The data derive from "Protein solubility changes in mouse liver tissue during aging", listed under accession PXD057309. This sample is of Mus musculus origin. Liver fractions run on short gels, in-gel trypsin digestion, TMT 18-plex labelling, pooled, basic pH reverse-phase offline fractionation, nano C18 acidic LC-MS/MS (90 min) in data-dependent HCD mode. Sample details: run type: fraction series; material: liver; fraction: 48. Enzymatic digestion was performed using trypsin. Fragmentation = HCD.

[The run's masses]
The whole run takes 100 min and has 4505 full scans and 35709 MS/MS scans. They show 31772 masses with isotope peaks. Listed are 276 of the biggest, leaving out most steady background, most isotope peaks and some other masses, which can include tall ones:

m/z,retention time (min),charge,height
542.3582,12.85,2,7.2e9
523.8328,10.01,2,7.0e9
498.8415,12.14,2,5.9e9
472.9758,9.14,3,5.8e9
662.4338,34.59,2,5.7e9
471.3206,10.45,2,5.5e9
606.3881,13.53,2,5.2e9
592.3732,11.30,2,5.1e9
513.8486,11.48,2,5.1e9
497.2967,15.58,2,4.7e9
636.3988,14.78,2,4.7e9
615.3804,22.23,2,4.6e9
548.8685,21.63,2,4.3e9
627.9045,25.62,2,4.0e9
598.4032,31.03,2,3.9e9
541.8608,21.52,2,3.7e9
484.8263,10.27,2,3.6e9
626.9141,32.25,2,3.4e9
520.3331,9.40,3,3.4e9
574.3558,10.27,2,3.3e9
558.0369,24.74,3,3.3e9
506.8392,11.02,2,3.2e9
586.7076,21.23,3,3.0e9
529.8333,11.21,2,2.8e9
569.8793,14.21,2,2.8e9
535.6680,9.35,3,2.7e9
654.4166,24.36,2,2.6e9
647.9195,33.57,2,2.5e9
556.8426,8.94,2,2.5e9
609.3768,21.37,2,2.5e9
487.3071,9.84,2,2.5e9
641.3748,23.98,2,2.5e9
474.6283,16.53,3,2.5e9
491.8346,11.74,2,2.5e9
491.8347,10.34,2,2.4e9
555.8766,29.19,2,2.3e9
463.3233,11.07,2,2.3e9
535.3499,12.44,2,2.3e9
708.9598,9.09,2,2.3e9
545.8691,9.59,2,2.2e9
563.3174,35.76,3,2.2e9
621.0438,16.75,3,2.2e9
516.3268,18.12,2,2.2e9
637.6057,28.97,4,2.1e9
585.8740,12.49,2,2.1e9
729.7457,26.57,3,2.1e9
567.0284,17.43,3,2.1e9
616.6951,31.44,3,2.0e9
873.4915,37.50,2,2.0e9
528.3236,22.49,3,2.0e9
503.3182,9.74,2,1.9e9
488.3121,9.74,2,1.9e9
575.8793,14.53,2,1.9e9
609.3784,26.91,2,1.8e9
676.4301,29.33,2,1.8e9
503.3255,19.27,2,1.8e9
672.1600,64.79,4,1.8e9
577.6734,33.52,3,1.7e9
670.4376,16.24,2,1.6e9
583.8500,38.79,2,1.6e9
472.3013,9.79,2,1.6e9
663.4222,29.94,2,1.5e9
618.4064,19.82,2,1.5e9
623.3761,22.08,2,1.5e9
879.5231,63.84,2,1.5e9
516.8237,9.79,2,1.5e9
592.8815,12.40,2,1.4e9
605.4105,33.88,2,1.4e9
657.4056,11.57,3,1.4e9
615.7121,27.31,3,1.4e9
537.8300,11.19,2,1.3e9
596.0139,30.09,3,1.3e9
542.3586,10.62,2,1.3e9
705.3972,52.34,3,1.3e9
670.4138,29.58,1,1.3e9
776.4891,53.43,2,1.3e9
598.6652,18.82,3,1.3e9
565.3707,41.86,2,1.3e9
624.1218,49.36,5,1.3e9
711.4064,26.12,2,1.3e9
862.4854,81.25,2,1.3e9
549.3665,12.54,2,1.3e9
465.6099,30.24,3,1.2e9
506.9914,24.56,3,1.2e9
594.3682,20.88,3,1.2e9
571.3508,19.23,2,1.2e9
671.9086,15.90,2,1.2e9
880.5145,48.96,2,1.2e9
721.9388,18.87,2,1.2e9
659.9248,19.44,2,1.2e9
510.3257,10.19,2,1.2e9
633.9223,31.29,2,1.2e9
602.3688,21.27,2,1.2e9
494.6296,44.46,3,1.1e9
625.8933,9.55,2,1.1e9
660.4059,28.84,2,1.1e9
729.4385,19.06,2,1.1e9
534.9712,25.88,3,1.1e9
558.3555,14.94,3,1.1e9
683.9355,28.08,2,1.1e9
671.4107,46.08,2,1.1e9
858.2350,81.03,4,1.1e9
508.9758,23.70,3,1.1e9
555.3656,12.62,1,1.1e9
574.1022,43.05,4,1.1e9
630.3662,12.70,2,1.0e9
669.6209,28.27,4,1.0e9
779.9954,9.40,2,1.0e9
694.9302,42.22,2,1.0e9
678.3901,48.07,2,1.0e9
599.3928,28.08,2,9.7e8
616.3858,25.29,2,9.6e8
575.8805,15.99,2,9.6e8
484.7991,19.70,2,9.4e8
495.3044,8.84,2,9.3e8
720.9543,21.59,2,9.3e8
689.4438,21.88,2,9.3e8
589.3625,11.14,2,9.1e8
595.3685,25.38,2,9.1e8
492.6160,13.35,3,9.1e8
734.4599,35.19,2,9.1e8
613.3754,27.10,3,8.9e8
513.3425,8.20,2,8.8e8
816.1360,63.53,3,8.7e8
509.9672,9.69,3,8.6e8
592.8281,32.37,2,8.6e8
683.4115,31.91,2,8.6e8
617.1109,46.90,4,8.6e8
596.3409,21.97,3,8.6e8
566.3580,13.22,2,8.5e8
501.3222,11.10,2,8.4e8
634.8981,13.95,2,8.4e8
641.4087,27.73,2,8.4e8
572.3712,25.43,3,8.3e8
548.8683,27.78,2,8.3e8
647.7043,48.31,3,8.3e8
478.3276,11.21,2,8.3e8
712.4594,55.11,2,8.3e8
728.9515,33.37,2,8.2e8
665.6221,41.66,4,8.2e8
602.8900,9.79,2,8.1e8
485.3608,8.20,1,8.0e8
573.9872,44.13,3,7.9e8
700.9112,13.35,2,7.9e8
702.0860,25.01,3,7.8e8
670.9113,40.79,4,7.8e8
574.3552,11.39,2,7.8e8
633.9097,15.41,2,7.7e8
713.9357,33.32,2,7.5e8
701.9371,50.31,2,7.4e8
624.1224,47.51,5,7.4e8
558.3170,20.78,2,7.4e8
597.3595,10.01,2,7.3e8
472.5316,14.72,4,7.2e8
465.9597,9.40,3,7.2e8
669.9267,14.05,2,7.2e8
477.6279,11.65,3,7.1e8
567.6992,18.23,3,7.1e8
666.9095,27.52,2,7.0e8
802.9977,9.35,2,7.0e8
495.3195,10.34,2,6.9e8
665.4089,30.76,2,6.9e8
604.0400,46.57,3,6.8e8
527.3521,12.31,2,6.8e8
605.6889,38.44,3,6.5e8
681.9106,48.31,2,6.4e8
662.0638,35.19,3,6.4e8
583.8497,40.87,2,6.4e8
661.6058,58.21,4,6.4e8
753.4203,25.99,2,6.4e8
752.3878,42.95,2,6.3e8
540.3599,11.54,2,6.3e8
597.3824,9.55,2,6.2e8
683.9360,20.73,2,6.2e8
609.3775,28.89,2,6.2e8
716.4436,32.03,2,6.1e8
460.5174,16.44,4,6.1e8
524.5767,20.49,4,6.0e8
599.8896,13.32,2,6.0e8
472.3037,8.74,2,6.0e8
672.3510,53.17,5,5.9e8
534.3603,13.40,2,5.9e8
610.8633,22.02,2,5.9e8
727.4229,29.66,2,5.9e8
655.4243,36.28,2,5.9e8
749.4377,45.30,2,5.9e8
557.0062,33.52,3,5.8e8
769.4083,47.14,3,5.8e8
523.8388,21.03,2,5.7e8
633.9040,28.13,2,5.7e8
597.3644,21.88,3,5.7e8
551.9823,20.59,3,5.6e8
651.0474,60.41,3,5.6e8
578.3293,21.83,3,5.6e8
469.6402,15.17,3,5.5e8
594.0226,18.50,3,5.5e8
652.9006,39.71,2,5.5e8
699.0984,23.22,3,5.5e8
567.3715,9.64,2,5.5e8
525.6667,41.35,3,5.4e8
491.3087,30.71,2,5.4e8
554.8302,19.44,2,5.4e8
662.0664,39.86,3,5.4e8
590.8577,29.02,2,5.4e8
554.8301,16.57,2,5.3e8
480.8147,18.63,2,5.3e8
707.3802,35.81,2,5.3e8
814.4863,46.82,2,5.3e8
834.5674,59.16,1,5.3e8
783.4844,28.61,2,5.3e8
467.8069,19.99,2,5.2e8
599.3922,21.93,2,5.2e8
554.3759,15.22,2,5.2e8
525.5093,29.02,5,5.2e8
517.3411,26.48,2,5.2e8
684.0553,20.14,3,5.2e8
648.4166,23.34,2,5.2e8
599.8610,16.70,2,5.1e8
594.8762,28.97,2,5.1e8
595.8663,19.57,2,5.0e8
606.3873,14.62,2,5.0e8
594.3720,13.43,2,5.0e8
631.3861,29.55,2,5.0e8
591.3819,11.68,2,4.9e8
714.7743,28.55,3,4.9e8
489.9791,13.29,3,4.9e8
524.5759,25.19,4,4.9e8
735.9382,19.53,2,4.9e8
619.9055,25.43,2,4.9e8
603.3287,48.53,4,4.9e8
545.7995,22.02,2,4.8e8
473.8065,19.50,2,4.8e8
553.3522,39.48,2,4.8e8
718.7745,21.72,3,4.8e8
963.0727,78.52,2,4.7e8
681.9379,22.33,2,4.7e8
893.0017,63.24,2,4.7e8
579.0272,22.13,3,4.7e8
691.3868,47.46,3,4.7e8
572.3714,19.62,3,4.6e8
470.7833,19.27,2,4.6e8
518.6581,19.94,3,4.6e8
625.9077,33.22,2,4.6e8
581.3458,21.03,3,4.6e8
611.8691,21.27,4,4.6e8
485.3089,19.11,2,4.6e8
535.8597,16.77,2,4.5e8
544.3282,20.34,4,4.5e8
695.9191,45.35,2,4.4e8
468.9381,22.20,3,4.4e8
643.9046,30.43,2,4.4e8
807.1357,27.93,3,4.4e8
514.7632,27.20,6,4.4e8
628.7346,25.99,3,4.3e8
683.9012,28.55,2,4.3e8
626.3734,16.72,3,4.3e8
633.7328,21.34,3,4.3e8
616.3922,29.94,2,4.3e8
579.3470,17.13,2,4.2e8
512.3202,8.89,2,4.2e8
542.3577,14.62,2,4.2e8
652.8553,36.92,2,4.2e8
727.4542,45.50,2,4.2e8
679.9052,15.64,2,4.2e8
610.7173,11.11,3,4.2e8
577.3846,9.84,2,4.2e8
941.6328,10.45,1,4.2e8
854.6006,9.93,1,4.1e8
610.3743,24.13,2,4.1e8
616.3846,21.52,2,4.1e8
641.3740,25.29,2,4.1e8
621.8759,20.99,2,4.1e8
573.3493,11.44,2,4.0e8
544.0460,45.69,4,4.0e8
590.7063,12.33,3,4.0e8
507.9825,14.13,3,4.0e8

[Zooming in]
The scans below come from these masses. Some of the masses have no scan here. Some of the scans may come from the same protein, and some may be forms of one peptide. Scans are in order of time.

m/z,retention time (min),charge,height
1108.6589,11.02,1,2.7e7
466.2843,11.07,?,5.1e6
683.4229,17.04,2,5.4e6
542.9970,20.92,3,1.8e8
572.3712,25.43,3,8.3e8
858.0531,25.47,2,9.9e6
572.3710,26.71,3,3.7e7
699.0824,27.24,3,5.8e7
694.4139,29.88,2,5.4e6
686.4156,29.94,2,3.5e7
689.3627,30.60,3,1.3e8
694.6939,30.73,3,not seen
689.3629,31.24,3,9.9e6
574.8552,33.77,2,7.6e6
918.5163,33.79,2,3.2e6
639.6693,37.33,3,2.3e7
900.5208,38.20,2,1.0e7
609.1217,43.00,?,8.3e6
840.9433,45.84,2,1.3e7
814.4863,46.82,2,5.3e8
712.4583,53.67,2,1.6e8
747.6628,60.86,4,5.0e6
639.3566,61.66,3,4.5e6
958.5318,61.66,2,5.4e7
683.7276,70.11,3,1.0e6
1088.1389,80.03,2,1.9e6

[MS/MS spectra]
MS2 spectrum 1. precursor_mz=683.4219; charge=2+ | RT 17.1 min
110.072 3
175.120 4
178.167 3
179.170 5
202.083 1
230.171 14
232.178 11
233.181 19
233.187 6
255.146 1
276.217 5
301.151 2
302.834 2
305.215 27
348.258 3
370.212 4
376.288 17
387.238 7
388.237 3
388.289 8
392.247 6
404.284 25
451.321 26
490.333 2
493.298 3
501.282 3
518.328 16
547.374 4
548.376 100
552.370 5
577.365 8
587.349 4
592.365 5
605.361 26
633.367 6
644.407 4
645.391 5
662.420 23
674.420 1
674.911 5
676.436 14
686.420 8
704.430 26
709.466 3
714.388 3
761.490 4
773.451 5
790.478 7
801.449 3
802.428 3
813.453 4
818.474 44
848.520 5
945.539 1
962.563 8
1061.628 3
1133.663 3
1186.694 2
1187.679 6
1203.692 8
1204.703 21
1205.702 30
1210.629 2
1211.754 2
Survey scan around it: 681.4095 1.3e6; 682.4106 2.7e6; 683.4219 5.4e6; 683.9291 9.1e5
Assignment: [TMTpro]-VNSVNPK[TMTpro] (99%)
Peak assignments: 451.321 -> y1, 548.376 -> y2, 662.420 -> y3, 761.490 -> y4, 848.520 -> y5, 962.563 -> y6, 404.284 -> b1, 518.328 -> b2, 605.361 -> b3, 704.430 -> b4, 818.474 -> b5, 644.407 -> y3-H2O, 645.391 -> y3-NH3, 945.539 -> y6-NH3, 587.349 -> b3-H2O, 686.420 -> b4-H2O, 801.449 -> b5-NH3, 376.288 -> a1, 490.333 -> a2, 577.365 -> a3, 676.436 -> a4, 790.478 -> a5, 674.420 -> precursor-H2O++, 674.911 -> precursor-NH3++, 202.083 -> internal-NS, 301.151 -> internal-NSV, 305.215 -> whole tag

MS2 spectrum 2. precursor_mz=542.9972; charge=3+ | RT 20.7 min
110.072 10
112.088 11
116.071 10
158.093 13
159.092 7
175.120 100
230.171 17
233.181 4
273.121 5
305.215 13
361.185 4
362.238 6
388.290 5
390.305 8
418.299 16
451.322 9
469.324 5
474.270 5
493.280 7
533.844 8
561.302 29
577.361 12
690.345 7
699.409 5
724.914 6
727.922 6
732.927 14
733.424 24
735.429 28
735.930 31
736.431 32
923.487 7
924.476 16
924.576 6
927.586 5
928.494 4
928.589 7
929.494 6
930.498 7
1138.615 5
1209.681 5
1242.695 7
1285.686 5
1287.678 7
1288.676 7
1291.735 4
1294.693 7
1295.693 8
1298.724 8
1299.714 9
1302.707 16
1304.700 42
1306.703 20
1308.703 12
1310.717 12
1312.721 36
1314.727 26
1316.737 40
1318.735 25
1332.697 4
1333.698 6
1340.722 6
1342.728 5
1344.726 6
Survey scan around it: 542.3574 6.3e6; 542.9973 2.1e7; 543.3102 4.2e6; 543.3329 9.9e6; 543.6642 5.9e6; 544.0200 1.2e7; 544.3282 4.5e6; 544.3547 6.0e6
Assignment: [TMTpro]-ISK[TMTpro]ESLADR (99%)
Peak assignments: 175.120 -> y1, 361.185 -> y3, 474.270 -> y4, 561.302 -> y5, 690.345 -> y6, 1209.681 -> y8, 418.299 -> b1, 469.324 -> b3++, 533.844 -> b4++, 577.361 -> b5++, 158.093 -> y1-NH3, 273.121 -> y2-NH3, 390.305 -> a1, 112.088 -> immonium R-NH3, 305.215 -> whole tag

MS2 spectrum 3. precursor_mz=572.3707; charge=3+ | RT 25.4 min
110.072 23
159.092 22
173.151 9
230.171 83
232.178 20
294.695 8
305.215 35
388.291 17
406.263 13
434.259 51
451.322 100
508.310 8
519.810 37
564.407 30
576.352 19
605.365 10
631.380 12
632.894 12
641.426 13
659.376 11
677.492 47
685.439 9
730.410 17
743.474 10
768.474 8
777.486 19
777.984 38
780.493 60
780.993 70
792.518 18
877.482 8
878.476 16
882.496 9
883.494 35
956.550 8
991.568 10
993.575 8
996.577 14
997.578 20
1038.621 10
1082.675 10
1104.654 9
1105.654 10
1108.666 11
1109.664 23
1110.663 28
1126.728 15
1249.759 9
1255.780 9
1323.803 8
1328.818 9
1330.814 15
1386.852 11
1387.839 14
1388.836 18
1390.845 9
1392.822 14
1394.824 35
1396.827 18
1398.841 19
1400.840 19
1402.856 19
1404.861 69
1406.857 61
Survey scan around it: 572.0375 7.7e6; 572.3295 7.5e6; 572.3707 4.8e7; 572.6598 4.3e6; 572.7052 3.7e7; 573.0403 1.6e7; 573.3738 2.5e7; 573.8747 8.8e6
Assignment: [TMTpro]-EGK[TMTpro]DLIK[TMTpro] (99%)
Peak assignments: 451.322 -> y1, 564.407 -> y2, 677.492 -> y3, 792.518 -> y4, 641.426 -> y6++, 434.259 -> b1, 1038.621 -> b4, 519.810 -> b4++, 576.352 -> b5++, 632.894 -> b6++, 406.263 -> a1, 605.365 -> internal-GK[TMTpro]D, 305.215 -> whole tag

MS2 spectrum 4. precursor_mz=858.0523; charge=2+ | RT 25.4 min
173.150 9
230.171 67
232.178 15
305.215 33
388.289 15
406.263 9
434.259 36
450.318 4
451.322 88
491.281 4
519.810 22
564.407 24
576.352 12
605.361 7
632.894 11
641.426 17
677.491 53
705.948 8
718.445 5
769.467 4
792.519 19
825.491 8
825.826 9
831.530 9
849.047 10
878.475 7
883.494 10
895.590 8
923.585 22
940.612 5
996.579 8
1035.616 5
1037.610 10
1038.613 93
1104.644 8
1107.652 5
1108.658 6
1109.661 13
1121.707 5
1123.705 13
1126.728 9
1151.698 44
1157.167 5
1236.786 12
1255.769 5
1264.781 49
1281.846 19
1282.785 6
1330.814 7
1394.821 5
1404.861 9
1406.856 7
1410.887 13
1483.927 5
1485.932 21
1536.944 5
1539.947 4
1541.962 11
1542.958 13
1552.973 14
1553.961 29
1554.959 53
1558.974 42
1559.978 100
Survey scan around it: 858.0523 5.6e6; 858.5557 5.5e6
Same neutral mass as scan 3, in a different charge state and at about the same time. The peaks in common include scan 3's b4++, b5++, b6++, y1, y2, y3, y4 and y6++.
Assignment: [TMTpro]-EGK[TMTpro]DLIK[TMTpro] (99%)
Peak assignments: 451.322 -> y1, 564.407 -> y2, 677.491 -> y3, 792.519 -> y4, 1281.846 -> y6, 641.426 -> y6++, 434.259 -> b1, 491.281 -> b2, 923.585 -> b3, 1038.613 -> b4, 519.810 -> b4++, 1151.698 -> b5, 576.352 -> b5++, 1264.781 -> b6, 632.894 -> b6++, 406.263 -> a1, 895.590 -> a3, 1123.705 -> a5, 1236.786 -> a6, 849.047 -> precursor-H2O++, 605.361 -> internal-GK[TMTpro]D, 718.445 -> internal-GK[TMTpro]DL, 305.215 -> whole tag

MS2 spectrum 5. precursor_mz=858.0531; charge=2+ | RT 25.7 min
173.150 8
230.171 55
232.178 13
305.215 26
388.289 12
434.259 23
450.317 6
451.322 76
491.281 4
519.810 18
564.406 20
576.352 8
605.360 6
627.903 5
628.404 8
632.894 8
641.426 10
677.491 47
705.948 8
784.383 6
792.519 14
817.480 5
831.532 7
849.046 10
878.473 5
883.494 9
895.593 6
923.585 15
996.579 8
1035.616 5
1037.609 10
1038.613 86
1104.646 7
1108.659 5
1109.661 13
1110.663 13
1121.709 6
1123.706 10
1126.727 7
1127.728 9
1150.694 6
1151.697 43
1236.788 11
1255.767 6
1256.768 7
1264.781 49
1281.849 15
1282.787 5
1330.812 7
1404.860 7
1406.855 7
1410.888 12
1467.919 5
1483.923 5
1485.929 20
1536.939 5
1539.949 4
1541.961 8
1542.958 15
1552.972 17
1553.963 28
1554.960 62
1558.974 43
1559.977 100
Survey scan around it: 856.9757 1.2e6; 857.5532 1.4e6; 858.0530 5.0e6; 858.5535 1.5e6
Same neutral mass as scan 3, in a different charge state and at about the same time. The peaks in common include scan 3's b4++, b5++, b6++, y1, y2, y3, y4 and y6++.
Assignment: [TMTpro]-EGK[TMTpro]DLIK[TMTpro] (99%)
Peak assignments: 451.322 -> y1, 564.406 -> y2, 677.491 -> y3, 792.519 -> y4, 1281.849 -> y6, 641.426 -> y6++, 434.259 -> b1, 491.281 -> b2, 923.585 -> b3, 1038.613 -> b4, 519.810 -> b4++, 1151.697 -> b5, 576.352 -> b5++, 1264.781 -> b6, 632.894 -> b6++, 895.593 -> a3, 1123.706 -> a5, 1236.788 -> a6, 849.046 -> precursor-H2O++, 605.360 -> internal-GK[TMTpro]D, 305.215 -> whole tag

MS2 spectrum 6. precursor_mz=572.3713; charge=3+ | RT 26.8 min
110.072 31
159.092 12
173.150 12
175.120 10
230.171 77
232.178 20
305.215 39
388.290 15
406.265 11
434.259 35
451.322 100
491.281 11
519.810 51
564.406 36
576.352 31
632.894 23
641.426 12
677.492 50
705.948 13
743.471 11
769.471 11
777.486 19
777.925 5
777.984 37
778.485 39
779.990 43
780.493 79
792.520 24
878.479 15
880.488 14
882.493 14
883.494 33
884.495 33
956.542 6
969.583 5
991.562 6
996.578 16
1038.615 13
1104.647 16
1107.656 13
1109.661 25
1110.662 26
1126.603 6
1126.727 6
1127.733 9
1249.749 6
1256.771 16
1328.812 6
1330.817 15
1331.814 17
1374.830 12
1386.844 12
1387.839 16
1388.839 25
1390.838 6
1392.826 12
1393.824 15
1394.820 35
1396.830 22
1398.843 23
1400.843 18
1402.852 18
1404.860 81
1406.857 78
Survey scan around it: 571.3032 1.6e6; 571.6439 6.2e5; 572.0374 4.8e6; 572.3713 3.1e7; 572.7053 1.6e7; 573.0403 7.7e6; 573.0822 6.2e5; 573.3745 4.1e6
Same neutral mass as scan 5, in a different charge state. Shared peaks include that scan's b4++, b5++, b6++, y1, y2, y3, y4 and y6++.
Assignment: [TMTpro]-EGK[TMTpro]DLIK[TMTpro] (99%)
Peak assignments: 451.322 -> y1, 564.406 -> y2, 677.492 -> y3, 792.520 -> y4, 641.426 -> y6++, 434.259 -> b1, 491.281 -> b2, 1038.615 -> b4, 519.810 -> b4++, 576.352 -> b5++, 632.894 -> b6++, 406.265 -> a1, 305.215 -> whole tag

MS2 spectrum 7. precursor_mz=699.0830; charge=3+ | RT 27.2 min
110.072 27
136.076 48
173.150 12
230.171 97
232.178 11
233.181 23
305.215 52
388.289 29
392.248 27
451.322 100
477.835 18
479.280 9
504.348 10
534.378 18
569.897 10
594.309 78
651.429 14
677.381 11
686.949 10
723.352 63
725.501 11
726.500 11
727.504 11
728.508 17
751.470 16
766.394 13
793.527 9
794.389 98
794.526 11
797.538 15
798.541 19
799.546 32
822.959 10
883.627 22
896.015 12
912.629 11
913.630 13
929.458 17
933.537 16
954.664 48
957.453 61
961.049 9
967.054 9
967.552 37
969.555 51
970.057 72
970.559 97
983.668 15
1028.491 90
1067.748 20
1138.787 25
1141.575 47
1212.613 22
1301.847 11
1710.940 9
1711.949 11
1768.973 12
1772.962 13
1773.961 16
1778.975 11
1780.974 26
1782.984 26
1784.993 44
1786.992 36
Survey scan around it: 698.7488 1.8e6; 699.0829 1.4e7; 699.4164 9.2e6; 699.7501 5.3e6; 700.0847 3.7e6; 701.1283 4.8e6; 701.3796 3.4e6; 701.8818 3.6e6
Assignment: [TMTpro]-SSDEAYAIAK[TMTpro]K[TMTpro] (99%)
Peak assignments: 451.322 -> y1, 883.627 -> y2, 954.664 -> y3, 477.835 -> y3++, 1067.748 -> y4, 534.378 -> y4++, 1138.787 -> y5, 569.897 -> y5++, 1301.847 -> y6, 651.429 -> y6++, 686.949 -> y7++, 751.470 -> y8++, 392.248 -> b1, 479.280 -> b2, 594.309 -> b3, 723.352 -> b4, 794.389 -> b5, 957.453 -> b6, 1028.491 -> b7, 1141.575 -> b8, 1212.613 -> b9, 822.959 -> b10++, 766.394 -> a5, 929.458 -> a6, 504.348 -> internal-AK[TMTpro], 136.076 -> immonium Y, 305.215 -> whole tag

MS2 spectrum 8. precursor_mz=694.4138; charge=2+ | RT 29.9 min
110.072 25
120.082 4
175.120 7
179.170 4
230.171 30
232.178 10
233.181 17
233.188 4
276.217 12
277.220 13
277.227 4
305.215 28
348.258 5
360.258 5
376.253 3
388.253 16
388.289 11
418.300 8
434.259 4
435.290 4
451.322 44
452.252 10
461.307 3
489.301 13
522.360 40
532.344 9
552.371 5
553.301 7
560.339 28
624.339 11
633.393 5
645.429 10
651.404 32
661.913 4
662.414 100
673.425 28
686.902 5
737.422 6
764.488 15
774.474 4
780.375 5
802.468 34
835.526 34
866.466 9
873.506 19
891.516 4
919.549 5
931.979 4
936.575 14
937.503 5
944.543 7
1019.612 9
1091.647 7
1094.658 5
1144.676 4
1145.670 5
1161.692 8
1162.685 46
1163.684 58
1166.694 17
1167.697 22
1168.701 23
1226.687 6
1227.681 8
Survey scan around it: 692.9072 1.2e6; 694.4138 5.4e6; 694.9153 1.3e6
Assignment: [TMTpro]-M[Oxidation]TALEAK[TMTpro] (99%)
Peak assignments: 451.322 -> y1, 522.360 -> y2, 651.404 -> y3, 764.488 -> y4, 835.526 -> y5, 936.575 -> y6, 452.252 -> b1, 553.301 -> b2, 624.339 -> b3, 737.422 -> b4, 866.466 -> b5, 937.503 -> b6, 633.393 -> y3-H2O, 919.549 -> y6-NH3, 489.301 -> b2-CH4SO, 560.339 -> b3-CH4SO, 673.425 -> b4-CH4SO, 802.468 -> b5-CH4SO, 873.506 -> b6-CH4SO, 662.414 -> precursor-CH4SO++, 305.215 -> whole tag

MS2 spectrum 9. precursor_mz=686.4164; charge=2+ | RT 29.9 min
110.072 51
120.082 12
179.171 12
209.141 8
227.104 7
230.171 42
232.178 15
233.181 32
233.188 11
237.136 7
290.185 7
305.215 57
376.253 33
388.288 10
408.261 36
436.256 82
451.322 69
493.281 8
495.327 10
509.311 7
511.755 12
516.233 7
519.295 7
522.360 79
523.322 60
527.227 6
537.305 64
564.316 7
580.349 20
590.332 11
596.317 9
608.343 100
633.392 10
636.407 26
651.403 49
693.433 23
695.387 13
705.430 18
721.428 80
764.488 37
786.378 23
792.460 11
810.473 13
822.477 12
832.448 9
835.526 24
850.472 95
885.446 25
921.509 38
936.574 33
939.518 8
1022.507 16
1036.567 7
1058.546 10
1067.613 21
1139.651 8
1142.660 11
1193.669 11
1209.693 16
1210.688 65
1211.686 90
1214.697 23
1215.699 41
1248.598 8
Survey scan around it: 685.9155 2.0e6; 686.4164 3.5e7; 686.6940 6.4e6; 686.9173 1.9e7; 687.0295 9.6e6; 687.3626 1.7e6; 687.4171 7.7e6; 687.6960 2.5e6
Against scan 8, the neutral mass is about 15.99 Da lighter. The peaks in common include that scan's y1, y2, y3, y4, y5 and y6. Shifted by that mass: that scan's b1 to 436.256, b2 to 537.305, b3 to 608.343, b4 to 721.428, b5 to 850.472.
Assignment: [TMTpro]-MTALEAK[TMTpro] (99%)
Peak assignments: 451.322 -> y1, 522.360 -> y2, 651.403 -> y3, 764.488 -> y4, 835.526 -> y5, 936.574 -> y6, 436.256 -> b1, 537.305 -> b2, 608.343 -> b3, 721.428 -> b4, 850.472 -> b5, 921.509 -> b6, 633.392 -> y3-H2O, 519.295 -> b2-H2O, 590.332 -> b3-H2O, 408.261 -> a1, 509.311 -> a2, 580.349 -> a3, 693.433 -> a4, 822.477 -> a5, 305.215 -> whole tag

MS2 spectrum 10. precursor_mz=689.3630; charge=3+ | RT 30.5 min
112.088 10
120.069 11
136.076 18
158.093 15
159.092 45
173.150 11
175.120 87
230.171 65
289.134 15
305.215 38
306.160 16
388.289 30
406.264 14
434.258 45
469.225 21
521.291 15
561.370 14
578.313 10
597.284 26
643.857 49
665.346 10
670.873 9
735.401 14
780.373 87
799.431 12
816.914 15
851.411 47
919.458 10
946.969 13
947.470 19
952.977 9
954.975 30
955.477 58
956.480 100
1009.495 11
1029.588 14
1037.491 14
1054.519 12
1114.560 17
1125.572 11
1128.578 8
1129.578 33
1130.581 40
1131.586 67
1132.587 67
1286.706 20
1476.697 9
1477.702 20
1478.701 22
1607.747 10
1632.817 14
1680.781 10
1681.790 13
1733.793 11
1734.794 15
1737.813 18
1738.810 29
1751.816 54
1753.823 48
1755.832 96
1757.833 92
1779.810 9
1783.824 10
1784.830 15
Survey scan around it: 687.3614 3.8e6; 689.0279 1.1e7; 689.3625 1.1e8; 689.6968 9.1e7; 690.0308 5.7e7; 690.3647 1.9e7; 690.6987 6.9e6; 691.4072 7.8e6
Assignment: [TMTpro]-ESGSDAWK[TMTpro]QYMR (99%)
Peak assignments: 175.120 -> y1, 306.160 -> y2, 469.225 -> y3, 597.284 -> y4, 1029.588 -> y5, 1286.706 -> y7, 643.857 -> y7++, 1632.817 -> y11, 816.914 -> y11++, 434.258 -> b1, 521.291 -> b2, 578.313 -> b3, 665.346 -> b4, 780.373 -> b5, 851.411 -> b6, 1037.491 -> b7, 735.401 -> b8++, 799.431 -> b9++, 158.093 -> y1-NH3, 289.134 -> y2-NH3, 406.264 -> a1, 1009.495 -> a7, 112.088 -> immonium R-NH3, 136.076 -> immonium Y, 159.092 -> immonium W, 305.215 -> whole tag

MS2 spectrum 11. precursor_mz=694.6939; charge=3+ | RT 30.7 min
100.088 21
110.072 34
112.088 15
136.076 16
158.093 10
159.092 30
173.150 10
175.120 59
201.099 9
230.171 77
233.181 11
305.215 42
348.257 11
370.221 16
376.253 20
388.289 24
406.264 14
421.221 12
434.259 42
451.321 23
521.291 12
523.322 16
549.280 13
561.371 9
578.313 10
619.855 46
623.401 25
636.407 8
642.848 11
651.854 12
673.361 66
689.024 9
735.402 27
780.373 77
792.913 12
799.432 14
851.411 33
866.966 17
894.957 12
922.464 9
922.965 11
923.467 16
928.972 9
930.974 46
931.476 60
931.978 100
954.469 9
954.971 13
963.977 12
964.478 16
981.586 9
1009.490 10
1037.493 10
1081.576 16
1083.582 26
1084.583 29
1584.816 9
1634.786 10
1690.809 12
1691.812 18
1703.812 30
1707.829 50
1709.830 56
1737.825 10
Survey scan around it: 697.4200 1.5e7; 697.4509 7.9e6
Relative to scan 10, the neutral mass is about 15.99 Da heavier. Recurring here: that scan's b2, b3, b5, b6, b7, b8++, b9++ and y1. Moved by the same mass, divided by the ion's charge: scan 10's y7++ to 651.854.
Assignment: [TMTpro]-ESGSDAWK[TMTpro]QYM[Oxidation]R (99%)
Peak assignments: 175.120 -> y1, 651.854 -> y7++, 434.259 -> b1, 521.291 -> b2, 578.313 -> b3, 780.373 -> b5, 851.411 -> b6, 1037.493 -> b7, 735.402 -> b8++, 799.432 -> b9++, 158.093 -> y1-NH3, 421.221 -> y3-CH4SO, 549.280 -> y4-CH4SO, 981.586 -> y5-CH4SO, 619.855 -> y7-CH4SO++, 1584.816 -> y11-CH4SO, 406.264 -> a1, 1009.490 -> a7, 673.361 -> precursor-CH4SO+++, 689.024 -> precursor-NH3+++, 112.088 -> immonium R-NH3, 136.076 -> immonium Y, 159.092 -> immonium W, 305.215 -> whole tag

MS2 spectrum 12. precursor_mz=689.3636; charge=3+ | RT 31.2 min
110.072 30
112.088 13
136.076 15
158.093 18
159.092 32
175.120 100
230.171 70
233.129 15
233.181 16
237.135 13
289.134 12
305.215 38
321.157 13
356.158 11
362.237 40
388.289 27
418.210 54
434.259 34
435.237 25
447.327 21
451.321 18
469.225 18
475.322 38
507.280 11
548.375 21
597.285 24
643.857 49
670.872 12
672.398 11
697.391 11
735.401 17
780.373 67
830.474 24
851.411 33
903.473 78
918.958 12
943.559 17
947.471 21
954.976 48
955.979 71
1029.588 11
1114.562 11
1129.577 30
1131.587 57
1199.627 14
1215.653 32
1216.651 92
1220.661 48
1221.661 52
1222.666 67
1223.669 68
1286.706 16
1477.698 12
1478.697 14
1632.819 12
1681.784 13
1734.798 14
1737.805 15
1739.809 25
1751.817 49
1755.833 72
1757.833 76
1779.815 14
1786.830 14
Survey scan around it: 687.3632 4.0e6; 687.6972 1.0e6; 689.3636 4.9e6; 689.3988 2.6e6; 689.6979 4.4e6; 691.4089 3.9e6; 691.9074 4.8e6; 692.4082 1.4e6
The same precursor as scan 10. Shared peaks include scan 10's b8++, y1, y3, y4, y5, y7, y7++ and y11.
Assignment: [TMTpro]-ESGSDAWK[TMTpro]QYMR (99%)
Peak assignments: 175.120 -> y1, 469.225 -> y3, 597.285 -> y4, 1029.588 -> y5, 1286.706 -> y7, 643.857 -> y7++, 1632.819 -> y11, 434.259 -> b1, 780.373 -> b5, 851.411 -> b6, 735.401 -> b8++, 158.093 -> y1-NH3, 289.134 -> y2-NH3, 112.088 -> immonium R-NH3, 136.076 -> immonium Y, 159.092 -> immonium W, 305.215 -> whole tag

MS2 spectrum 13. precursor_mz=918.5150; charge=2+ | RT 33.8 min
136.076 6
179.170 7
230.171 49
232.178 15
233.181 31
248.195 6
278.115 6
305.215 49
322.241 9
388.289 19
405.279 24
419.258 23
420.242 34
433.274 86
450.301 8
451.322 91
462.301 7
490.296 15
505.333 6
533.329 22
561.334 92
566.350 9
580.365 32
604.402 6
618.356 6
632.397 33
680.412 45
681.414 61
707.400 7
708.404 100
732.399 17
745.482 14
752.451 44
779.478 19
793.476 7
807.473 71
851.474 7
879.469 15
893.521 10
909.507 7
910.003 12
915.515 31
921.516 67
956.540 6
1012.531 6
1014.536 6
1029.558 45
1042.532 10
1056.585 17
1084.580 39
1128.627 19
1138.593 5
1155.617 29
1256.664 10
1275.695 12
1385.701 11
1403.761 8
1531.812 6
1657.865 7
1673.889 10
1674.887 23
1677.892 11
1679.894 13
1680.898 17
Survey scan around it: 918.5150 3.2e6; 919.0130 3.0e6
Assignment: [TMTpro]-QQFVNYATEK[TMTpro] (99%)
Peak assignments: 451.322 -> y1, 580.365 -> y2, 681.414 -> y3, 752.451 -> y4, 915.515 -> y5, 1029.558 -> y6, 1128.627 -> y7, 1275.695 -> y8, 1403.761 -> y9, 433.274 -> b1, 561.334 -> b2, 708.404 -> b3, 807.473 -> b4, 921.516 -> b5, 1084.580 -> b6, 1155.617 -> b7, 1256.664 -> b8, 1385.701 -> b9, 1012.531 -> y6-NH3, 1138.593 -> b7-NH3, 405.279 -> a1, 680.412 -> a3, 779.478 -> a4, 893.521 -> a5, 1056.585 -> a6, 909.507 -> precursor-H2O++, 910.003 -> precursor-NH3++, 278.115 -> internal-NY, 136.076 -> immonium Y, 305.215 -> whole tag
Looks chimeric with: [TMTpro]-NAAGNFYINDK[TMTpro] (2+), giving 490.296 -> b2, 566.350 -> y2, 618.356 -> b4, 732.399 -> b5, 793.476 -> y4, 879.469 -> b6, 956.540 -> y5, 1042.532 -> b7

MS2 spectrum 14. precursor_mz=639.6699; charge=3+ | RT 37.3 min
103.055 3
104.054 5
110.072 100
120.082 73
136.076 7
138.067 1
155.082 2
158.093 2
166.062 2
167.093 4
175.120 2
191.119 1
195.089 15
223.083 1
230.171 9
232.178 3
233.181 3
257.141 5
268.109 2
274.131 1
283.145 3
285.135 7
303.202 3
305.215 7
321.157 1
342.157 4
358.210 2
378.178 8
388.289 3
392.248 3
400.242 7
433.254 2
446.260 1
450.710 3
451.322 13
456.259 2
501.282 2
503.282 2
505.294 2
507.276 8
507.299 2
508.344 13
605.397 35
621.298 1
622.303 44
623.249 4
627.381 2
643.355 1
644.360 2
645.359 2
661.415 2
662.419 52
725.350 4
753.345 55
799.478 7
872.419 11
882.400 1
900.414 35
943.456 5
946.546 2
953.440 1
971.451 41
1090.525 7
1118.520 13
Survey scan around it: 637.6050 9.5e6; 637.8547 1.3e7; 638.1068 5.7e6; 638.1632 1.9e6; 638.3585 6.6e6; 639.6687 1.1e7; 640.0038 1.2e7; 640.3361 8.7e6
Assignment: [TMTpro]-SDDMFAFHGPGK[TMTpro] (99%)
Peak assignments: 451.322 -> y1, 508.344 -> y2, 605.397 -> y3, 303.202 -> y3++, 662.419 -> y4, 799.478 -> y5, 400.242 -> y5++, 946.546 -> y6, 392.248 -> b1, 507.276 -> b2, 622.303 -> b3, 753.345 -> b4, 900.414 -> b5, 971.451 -> b6, 1118.520 -> b7, 882.400 -> b5-H2O, 953.440 -> b6-H2O, 725.350 -> a4, 872.419 -> a5, 943.456 -> a6, 1090.525 -> a7, 155.082 -> internal-GP, 167.093 -> internal-HG-CO, 195.089 -> internal-HG, 257.141 -> internal-FH-CO, 285.135 -> internal-FH, 342.157 -> internal-FHG, 104.054 -> immonium M, 110.072 -> immonium H, 120.082 -> immonium F, 305.215 -> whole tag

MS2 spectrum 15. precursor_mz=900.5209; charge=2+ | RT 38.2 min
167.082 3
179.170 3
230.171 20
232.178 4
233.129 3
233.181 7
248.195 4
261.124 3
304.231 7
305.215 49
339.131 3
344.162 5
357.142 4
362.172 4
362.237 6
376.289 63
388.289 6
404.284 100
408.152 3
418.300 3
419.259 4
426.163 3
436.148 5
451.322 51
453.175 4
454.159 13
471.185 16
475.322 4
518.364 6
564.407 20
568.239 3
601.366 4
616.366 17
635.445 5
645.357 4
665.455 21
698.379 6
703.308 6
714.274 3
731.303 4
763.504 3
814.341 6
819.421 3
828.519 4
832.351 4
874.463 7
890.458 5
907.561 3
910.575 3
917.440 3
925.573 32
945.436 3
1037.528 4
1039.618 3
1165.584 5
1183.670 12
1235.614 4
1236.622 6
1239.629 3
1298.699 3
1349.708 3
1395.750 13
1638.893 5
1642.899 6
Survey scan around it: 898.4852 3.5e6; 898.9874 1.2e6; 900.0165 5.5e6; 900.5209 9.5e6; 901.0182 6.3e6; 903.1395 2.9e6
Assignment: [TMTpro]-GGPESSAFQALK[TMTpro] (99%)
Peak assignments: 451.322 -> y1, 564.407 -> y2, 635.445 -> y3, 763.504 -> y4, 910.575 -> y5, 362.237 -> b1, 419.259 -> b2, 645.357 -> b4, 819.421 -> b6, 890.458 -> b7, 1037.528 -> b8, 1165.584 -> b9, 1236.622 -> b10, 1349.708 -> b11, 305.215 -> whole tag

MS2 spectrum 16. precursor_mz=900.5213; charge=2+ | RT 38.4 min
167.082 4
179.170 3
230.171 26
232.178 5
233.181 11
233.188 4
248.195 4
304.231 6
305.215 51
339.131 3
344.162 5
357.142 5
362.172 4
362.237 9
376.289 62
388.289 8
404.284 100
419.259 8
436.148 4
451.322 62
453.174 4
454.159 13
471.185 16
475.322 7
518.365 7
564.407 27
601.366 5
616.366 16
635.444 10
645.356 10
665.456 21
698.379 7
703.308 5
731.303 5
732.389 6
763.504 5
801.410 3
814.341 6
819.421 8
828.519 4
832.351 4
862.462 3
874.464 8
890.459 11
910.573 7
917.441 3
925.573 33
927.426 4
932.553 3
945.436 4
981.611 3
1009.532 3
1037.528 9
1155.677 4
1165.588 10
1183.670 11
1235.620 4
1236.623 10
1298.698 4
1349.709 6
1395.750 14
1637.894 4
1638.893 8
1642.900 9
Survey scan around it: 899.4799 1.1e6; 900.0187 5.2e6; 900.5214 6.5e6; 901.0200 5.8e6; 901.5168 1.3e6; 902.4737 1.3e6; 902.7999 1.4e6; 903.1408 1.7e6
Same precursor as scan 15 and at about the same time. The peaks in common include scan 15's b9, b10, b11, y1, y2, y3, y4 and y5.
Assignment: [TMTpro]-GGPESSAFQALK[TMTpro] (90%)
Peak assignments: 451.322 -> y1, 564.407 -> y2, 635.444 -> y3, 763.504 -> y4, 910.573 -> y5, 981.611 -> y6, 1155.677 -> y8, 362.237 -> b1, 419.259 -> b2, 645.356 -> b4, 732.389 -> b5, 819.421 -> b6, 890.459 -> b7, 1037.528 -> b8, 1165.588 -> b9, 1236.623 -> b10, 1349.709 -> b11, 801.410 -> b6-H2O, 862.462 -> a7, 1009.532 -> a8, 305.215 -> whole tag

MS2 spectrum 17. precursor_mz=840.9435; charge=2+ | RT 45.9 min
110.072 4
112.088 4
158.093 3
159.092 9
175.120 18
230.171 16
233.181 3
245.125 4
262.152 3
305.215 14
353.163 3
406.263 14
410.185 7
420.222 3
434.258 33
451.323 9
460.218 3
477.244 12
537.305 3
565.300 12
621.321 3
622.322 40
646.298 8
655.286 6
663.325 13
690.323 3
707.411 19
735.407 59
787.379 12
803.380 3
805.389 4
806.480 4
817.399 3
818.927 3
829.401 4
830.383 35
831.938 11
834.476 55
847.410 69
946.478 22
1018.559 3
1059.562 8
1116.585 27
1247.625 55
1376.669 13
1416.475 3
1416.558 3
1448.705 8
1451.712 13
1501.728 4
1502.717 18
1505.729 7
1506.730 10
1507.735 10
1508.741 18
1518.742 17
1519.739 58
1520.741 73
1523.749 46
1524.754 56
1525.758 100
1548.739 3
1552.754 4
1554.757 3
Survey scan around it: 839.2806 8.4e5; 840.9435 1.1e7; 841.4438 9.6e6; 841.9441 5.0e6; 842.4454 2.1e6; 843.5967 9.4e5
Assignment: [TMTpro]-EMGIVPSWGGTSR (99%)
Peak assignments: 175.120 -> y1, 262.152 -> y2, 420.222 -> y4, 477.244 -> y5, 663.325 -> y6, 847.410 -> y8, 946.478 -> y9, 1059.562 -> y10, 1116.585 -> y11, 1247.625 -> y12, 434.258 -> b1, 565.300 -> b2, 622.322 -> b3, 735.407 -> b4, 834.476 -> b5, 1018.559 -> b7, 158.093 -> y1-NH3, 245.125 -> y2-NH3, 460.218 -> y5-NH3, 646.298 -> y6-NH3, 829.401 -> y8-H2O, 830.383 -> y8-NH3, 406.263 -> a1, 537.305 -> a2, 707.411 -> a4, 806.480 -> a5, 831.938 -> precursor-H2O++, 112.088 -> immonium R-NH3, 159.092 -> immonium W, 305.215 -> whole tag

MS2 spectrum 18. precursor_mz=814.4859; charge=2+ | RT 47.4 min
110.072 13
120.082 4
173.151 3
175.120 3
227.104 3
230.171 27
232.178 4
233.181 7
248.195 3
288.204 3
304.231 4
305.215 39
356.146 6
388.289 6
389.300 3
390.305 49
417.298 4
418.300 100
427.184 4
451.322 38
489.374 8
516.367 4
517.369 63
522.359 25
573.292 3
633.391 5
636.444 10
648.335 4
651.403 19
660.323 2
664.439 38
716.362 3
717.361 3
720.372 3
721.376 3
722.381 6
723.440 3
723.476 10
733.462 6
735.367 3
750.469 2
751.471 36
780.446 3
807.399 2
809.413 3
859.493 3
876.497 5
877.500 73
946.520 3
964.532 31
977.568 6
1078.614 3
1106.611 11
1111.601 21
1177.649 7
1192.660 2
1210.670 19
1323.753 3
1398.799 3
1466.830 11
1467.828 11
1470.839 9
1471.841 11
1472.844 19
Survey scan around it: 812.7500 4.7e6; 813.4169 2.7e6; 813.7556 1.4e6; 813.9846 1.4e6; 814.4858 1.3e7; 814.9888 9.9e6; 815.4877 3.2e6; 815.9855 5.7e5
Assignment: [TMTpro]-IVFSPEEAK[TMTpro] (99%)
Peak assignments: 451.322 -> y1, 522.359 -> y2, 651.403 -> y3, 780.446 -> y4, 877.500 -> y5, 964.532 -> y6, 1111.601 -> y7, 1210.670 -> y8, 418.300 -> b1, 517.369 -> b2, 664.439 -> b3, 751.471 -> b4, 977.568 -> b6, 1106.611 -> b7, 1177.649 -> b8, 633.391 -> y3-H2O, 859.493 -> y5-H2O, 946.520 -> y6-H2O, 1192.660 -> y8-H2O, 733.462 -> b4-H2O, 390.305 -> a1, 489.374 -> a2, 636.444 -> a3, 723.476 -> a4, 1078.614 -> a7, 227.104 -> internal-PE, 356.146 -> internal-PEE, 427.184 -> internal-PEEA, 120.082 -> immonium F, 305.215 -> whole tag

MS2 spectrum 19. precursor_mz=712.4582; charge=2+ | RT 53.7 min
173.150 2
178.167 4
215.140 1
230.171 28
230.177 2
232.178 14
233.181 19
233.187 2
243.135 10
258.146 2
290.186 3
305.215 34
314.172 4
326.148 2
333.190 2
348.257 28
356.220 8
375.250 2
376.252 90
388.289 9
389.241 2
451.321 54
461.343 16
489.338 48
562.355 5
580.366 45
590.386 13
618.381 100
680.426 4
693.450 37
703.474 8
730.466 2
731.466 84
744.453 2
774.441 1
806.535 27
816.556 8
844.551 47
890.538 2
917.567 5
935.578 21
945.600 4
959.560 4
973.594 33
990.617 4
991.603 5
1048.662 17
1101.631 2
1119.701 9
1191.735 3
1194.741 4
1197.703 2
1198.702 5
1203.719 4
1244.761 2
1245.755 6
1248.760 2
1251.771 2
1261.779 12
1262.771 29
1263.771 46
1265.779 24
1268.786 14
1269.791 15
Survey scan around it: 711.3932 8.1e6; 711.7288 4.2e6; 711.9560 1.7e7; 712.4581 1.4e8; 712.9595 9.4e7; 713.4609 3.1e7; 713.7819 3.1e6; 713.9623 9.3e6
Assignment: [TMTpro]-AIELLEK[TMTpro] (35%) / [TMTpro]-ALELLEK[TMTpro] (30%) / [TMTpro]-AIEILEK[TMTpro] (30%)
The I/L forms fit the peaks equally well.
Peak assignments under the best match: 451.321 -> y1, 580.366 -> y2, 693.450 -> y3, 806.535 -> y4, 935.578 -> y5, 1048.662 -> y6, 376.252 -> b1, 489.338 -> b2, 618.381 -> b3, 731.466 -> b4, 844.551 -> b5, 973.594 -> b6, 562.355 -> y2-H2O, 917.567 -> y5-H2O, 348.257 -> a1, 461.343 -> a2, 590.386 -> a3, 703.474 -> a4, 816.556 -> a5, 945.600 -> a6, 215.140 -> internal-IE-CO, 243.135 -> internal-IE, 356.220 -> internal-IEL, 305.215 -> whole tag

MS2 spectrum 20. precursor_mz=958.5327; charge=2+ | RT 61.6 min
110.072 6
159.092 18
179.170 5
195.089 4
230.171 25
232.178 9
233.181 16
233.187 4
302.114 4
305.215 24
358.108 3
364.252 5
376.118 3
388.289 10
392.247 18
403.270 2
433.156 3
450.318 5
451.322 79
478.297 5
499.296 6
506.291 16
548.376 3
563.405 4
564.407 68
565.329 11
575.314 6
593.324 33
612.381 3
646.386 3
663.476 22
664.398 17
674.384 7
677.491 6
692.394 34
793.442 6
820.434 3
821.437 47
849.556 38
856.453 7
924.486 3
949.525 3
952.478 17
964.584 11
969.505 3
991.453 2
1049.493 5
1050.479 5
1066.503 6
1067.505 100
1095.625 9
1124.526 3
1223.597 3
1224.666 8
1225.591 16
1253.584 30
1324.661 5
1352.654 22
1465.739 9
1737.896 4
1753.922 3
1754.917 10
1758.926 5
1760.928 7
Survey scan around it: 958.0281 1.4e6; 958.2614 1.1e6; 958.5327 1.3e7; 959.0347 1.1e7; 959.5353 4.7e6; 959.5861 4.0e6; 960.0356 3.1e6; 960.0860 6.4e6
Assignment: [TMTpro]-SNSVEMDWVLK[TMTpro] (99%)
Peak assignments: 451.322 -> y1, 564.407 -> y2, 663.476 -> y3, 849.556 -> y4, 964.584 -> y5, 1095.625 -> y6, 1224.666 -> y7, 392.247 -> b1, 506.291 -> b2, 593.324 -> b3, 692.394 -> b4, 821.437 -> b5, 952.478 -> b6, 1067.505 -> b7, 1253.584 -> b8, 1352.654 -> b9, 1465.739 -> b10, 575.314 -> b3-H2O, 674.384 -> b4-H2O, 1049.493 -> b7-H2O, 1050.479 -> b7-NH3, 364.252 -> a1, 478.297 -> a2, 565.329 -> a3, 664.398 -> a4, 793.442 -> a5, 924.486 -> a6, 1225.591 -> a8, 1324.661 -> a9, 949.525 -> precursor-H2O++, 302.114 -> internal-DW, 358.108 -> internal-EMD-H2O, 376.118 -> internal-EMD, 433.156 -> internal-MDW, 159.092 -> immonium W, 305.215 -> whole tag

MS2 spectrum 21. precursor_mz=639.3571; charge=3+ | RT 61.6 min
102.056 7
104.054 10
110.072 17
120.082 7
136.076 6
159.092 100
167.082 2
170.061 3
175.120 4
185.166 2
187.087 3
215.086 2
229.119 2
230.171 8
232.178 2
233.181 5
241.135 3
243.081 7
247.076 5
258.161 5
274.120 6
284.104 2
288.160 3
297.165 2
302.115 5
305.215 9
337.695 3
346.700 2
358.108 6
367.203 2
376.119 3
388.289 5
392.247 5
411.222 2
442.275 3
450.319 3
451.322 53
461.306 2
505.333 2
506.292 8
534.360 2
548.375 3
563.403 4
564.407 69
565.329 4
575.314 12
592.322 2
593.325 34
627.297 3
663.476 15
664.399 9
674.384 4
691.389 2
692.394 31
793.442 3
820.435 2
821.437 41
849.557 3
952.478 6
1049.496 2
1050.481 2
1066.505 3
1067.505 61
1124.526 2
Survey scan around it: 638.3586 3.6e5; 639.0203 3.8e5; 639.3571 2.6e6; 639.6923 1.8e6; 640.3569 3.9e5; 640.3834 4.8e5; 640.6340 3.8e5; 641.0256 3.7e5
Same neutral mass as scan 20, at another charge and at about the same time. The peaks in common include that scan's b4, b5, b6, b7, y1, y2, y3 and y4.
Assignment: [TMTpro]-SNSVEMDWVLK[TMTpro] (99%)
Peak assignments: 451.322 -> y1, 564.407 -> y2, 663.476 -> y3, 849.557 -> y4, 392.247 -> b1, 506.292 -> b2, 593.325 -> b3, 692.394 -> b4, 821.437 -> b5, 952.478 -> b6, 1067.505 -> b7, 575.314 -> b3-H2O, 674.384 -> b4-H2O, 1049.496 -> b7-H2O, 1050.481 -> b7-NH3, 565.329 -> a3, 664.399 -> a4, 793.442 -> a5, 229.119 -> internal-VE, 247.076 -> internal-MD, 274.120 -> internal-DW-CO, 302.115 -> internal-DW, 358.108 -> internal-EMD-H2O, 376.119 -> internal-EMD, 102.056 -> immonium E, 104.054 -> immonium M, 159.092 -> immonium W, 305.215 -> whole tag

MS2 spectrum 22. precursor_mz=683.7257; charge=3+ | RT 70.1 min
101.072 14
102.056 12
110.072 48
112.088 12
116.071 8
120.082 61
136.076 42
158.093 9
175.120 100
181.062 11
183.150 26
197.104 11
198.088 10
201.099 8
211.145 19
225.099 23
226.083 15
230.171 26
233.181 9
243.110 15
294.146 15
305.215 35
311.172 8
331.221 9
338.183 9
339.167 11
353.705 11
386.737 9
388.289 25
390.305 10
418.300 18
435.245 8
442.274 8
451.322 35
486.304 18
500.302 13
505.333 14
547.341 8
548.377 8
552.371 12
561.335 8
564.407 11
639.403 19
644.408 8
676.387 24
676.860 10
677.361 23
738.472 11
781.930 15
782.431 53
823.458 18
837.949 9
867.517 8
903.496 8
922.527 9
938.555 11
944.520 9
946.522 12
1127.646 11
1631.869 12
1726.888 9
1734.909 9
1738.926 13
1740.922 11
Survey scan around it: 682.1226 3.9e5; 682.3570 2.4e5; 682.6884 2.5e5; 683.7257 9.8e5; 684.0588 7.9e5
Assignment: [TMTpro]-IEEFVYEK[TMTpro]LDR (99%)
Peak assignments: 175.120 -> y1, 1127.646 -> y6, 1631.869 -> y10, 418.300 -> b1, 547.341 -> b2, 676.387 -> b3, 823.458 -> b4, 922.527 -> b5, 158.093 -> y1-NH3, 390.305 -> a1, 102.056 -> immonium E, 112.088 -> immonium R-NH3, 120.082 -> immonium F, 136.076 -> immonium Y, 305.215 -> whole tag

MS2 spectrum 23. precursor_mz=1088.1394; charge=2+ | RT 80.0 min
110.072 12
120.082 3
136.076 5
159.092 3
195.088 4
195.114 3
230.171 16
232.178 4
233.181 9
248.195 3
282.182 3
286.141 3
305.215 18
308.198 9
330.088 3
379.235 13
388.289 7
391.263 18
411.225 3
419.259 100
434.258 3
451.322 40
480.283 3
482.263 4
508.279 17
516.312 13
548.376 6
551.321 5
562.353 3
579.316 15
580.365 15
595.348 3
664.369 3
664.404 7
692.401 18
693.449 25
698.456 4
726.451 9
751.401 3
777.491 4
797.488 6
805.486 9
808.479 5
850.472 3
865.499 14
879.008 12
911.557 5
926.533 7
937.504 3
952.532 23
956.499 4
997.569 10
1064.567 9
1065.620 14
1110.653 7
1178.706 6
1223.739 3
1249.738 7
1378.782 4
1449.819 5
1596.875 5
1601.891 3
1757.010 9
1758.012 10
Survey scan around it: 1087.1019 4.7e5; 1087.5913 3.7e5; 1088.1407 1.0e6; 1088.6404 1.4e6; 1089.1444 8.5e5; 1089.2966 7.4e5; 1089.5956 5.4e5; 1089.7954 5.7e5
Assignment: [TMTpro]-NPPLAEALLSGDLEK[TMTpro] (99%)
Peak assignments: 451.322 -> y1, 580.365 -> y2, 693.449 -> y3, 808.479 -> y4, 865.499 -> y5, 952.532 -> y6, 1065.620 -> y7, 1178.706 -> y8, 1249.738 -> y9, 1378.782 -> y10, 1449.819 -> y11, 1757.010 -> y14, 879.008 -> y14++, 419.259 -> b1, 516.312 -> b2, 726.451 -> b4, 797.488 -> b5, 926.533 -> b6, 997.569 -> b7, 1110.653 -> b8, 1223.739 -> b9, 562.353 -> y2-H2O, 391.263 -> a1, 698.456 -> a4, 195.114 -> internal-PP, 282.182 -> internal-PLA, 286.141 -> internal-GDL, 308.198 -> internal-PPL, 379.235 -> internal-PPLA, 411.225 -> internal-PLAE, 482.263 -> internal-PLAEA, 508.279 -> internal-PPLAE, 579.316 -> internal-PPLAEA, 595.348 -> internal-PLAEAL, 305.215 -> whole tag, 1758.012 -> y14 iso1

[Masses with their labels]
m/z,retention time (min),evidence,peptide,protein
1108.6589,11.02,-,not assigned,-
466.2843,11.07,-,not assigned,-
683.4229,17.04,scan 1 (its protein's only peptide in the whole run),[TMTpro]-VNSVNPK[TMTpro],Znf280c (rests on one peptide)
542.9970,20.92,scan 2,[TMTpro]-ISK[TMTpro]ESLADR,Hnrnpul2
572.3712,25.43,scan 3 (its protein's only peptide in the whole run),[TMTpro]-EGK[TMTpro]DLIK[TMTpro],Ces3b (rests on one peptide)
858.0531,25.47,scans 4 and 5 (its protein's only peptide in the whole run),[TMTpro]-EGK[TMTpro]DLIK[TMTpro],Ces3b (rests on one peptide)
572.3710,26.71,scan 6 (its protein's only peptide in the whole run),[TMTpro]-EGK[TMTpro]DLIK[TMTpro],Ces3b (rests on one peptide)
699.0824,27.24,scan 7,[TMTpro]-SSDEAYAIAK[TMTpro]K[TMTpro],Sucla2
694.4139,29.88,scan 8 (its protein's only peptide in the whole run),[TMTpro]-M[Oxidation]TALEAK[TMTpro],Ssb (rests on one peptide)
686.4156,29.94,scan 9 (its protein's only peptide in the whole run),[TMTpro]-MTALEAK[TMTpro],Ssb (rests on one peptide)
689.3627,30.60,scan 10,[TMTpro]-ESGSDAWK[TMTpro]QYMR,Aldh7a1
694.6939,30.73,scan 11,[TMTpro]-ESGSDAWK[TMTpro]QYM[Oxidation]R,Aldh7a1
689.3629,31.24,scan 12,[TMTpro]-ESGSDAWK[TMTpro]QYMR,Aldh7a1
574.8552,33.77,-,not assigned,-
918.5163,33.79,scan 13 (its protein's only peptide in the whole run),[TMTpro]-QQFVNYATEK[TMTpro],Mfn1 (rests on one peptide)
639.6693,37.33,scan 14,[TMTpro]-SDDMFAFHGPGK[TMTpro],Ranbp2
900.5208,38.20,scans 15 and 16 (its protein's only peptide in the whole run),[TMTpro]-GGPESSAFQALK[TMTpro],Ifi47 (rests on one peptide)
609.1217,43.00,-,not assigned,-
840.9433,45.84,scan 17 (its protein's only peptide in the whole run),[TMTpro]-EMGIVPSWGGTSR,Echdc1 (rests on one peptide)
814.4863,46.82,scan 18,[TMTpro]-IVFSPEEAK[TMTpro],Sucla2
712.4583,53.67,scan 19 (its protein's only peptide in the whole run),[TMTpro]-AIELLEK[TMTpro] (I or L uncertain),Lin7a (or a close relative) (rests on one peptide)
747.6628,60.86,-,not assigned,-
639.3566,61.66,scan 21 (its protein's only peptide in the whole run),[TMTpro]-SNSVEMDWVLK[TMTpro],Hnrnph2 (rests on one peptide)
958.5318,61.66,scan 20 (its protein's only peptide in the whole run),[TMTpro]-SNSVEMDWVLK[TMTpro],Hnrnph2 (rests on one peptide)
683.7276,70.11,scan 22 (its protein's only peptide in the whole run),[TMTpro]-IEEFVYEK[TMTpro]LDR,Sh3glb1 (rests on one peptide)
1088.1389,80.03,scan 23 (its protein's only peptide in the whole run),[TMTpro]-NPPLAEALLSGDLEK[TMTpro],Ddi2 (rests on one peptide)

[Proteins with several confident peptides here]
- Scans 7 and 18: 2 peptides of Succinate--CoA ligase [ADP-forming] subunit beta, mitochondrial (Sucla2, Q9Z2I9). These scans cover residues 79-89 and 121-129 of its 463 residues.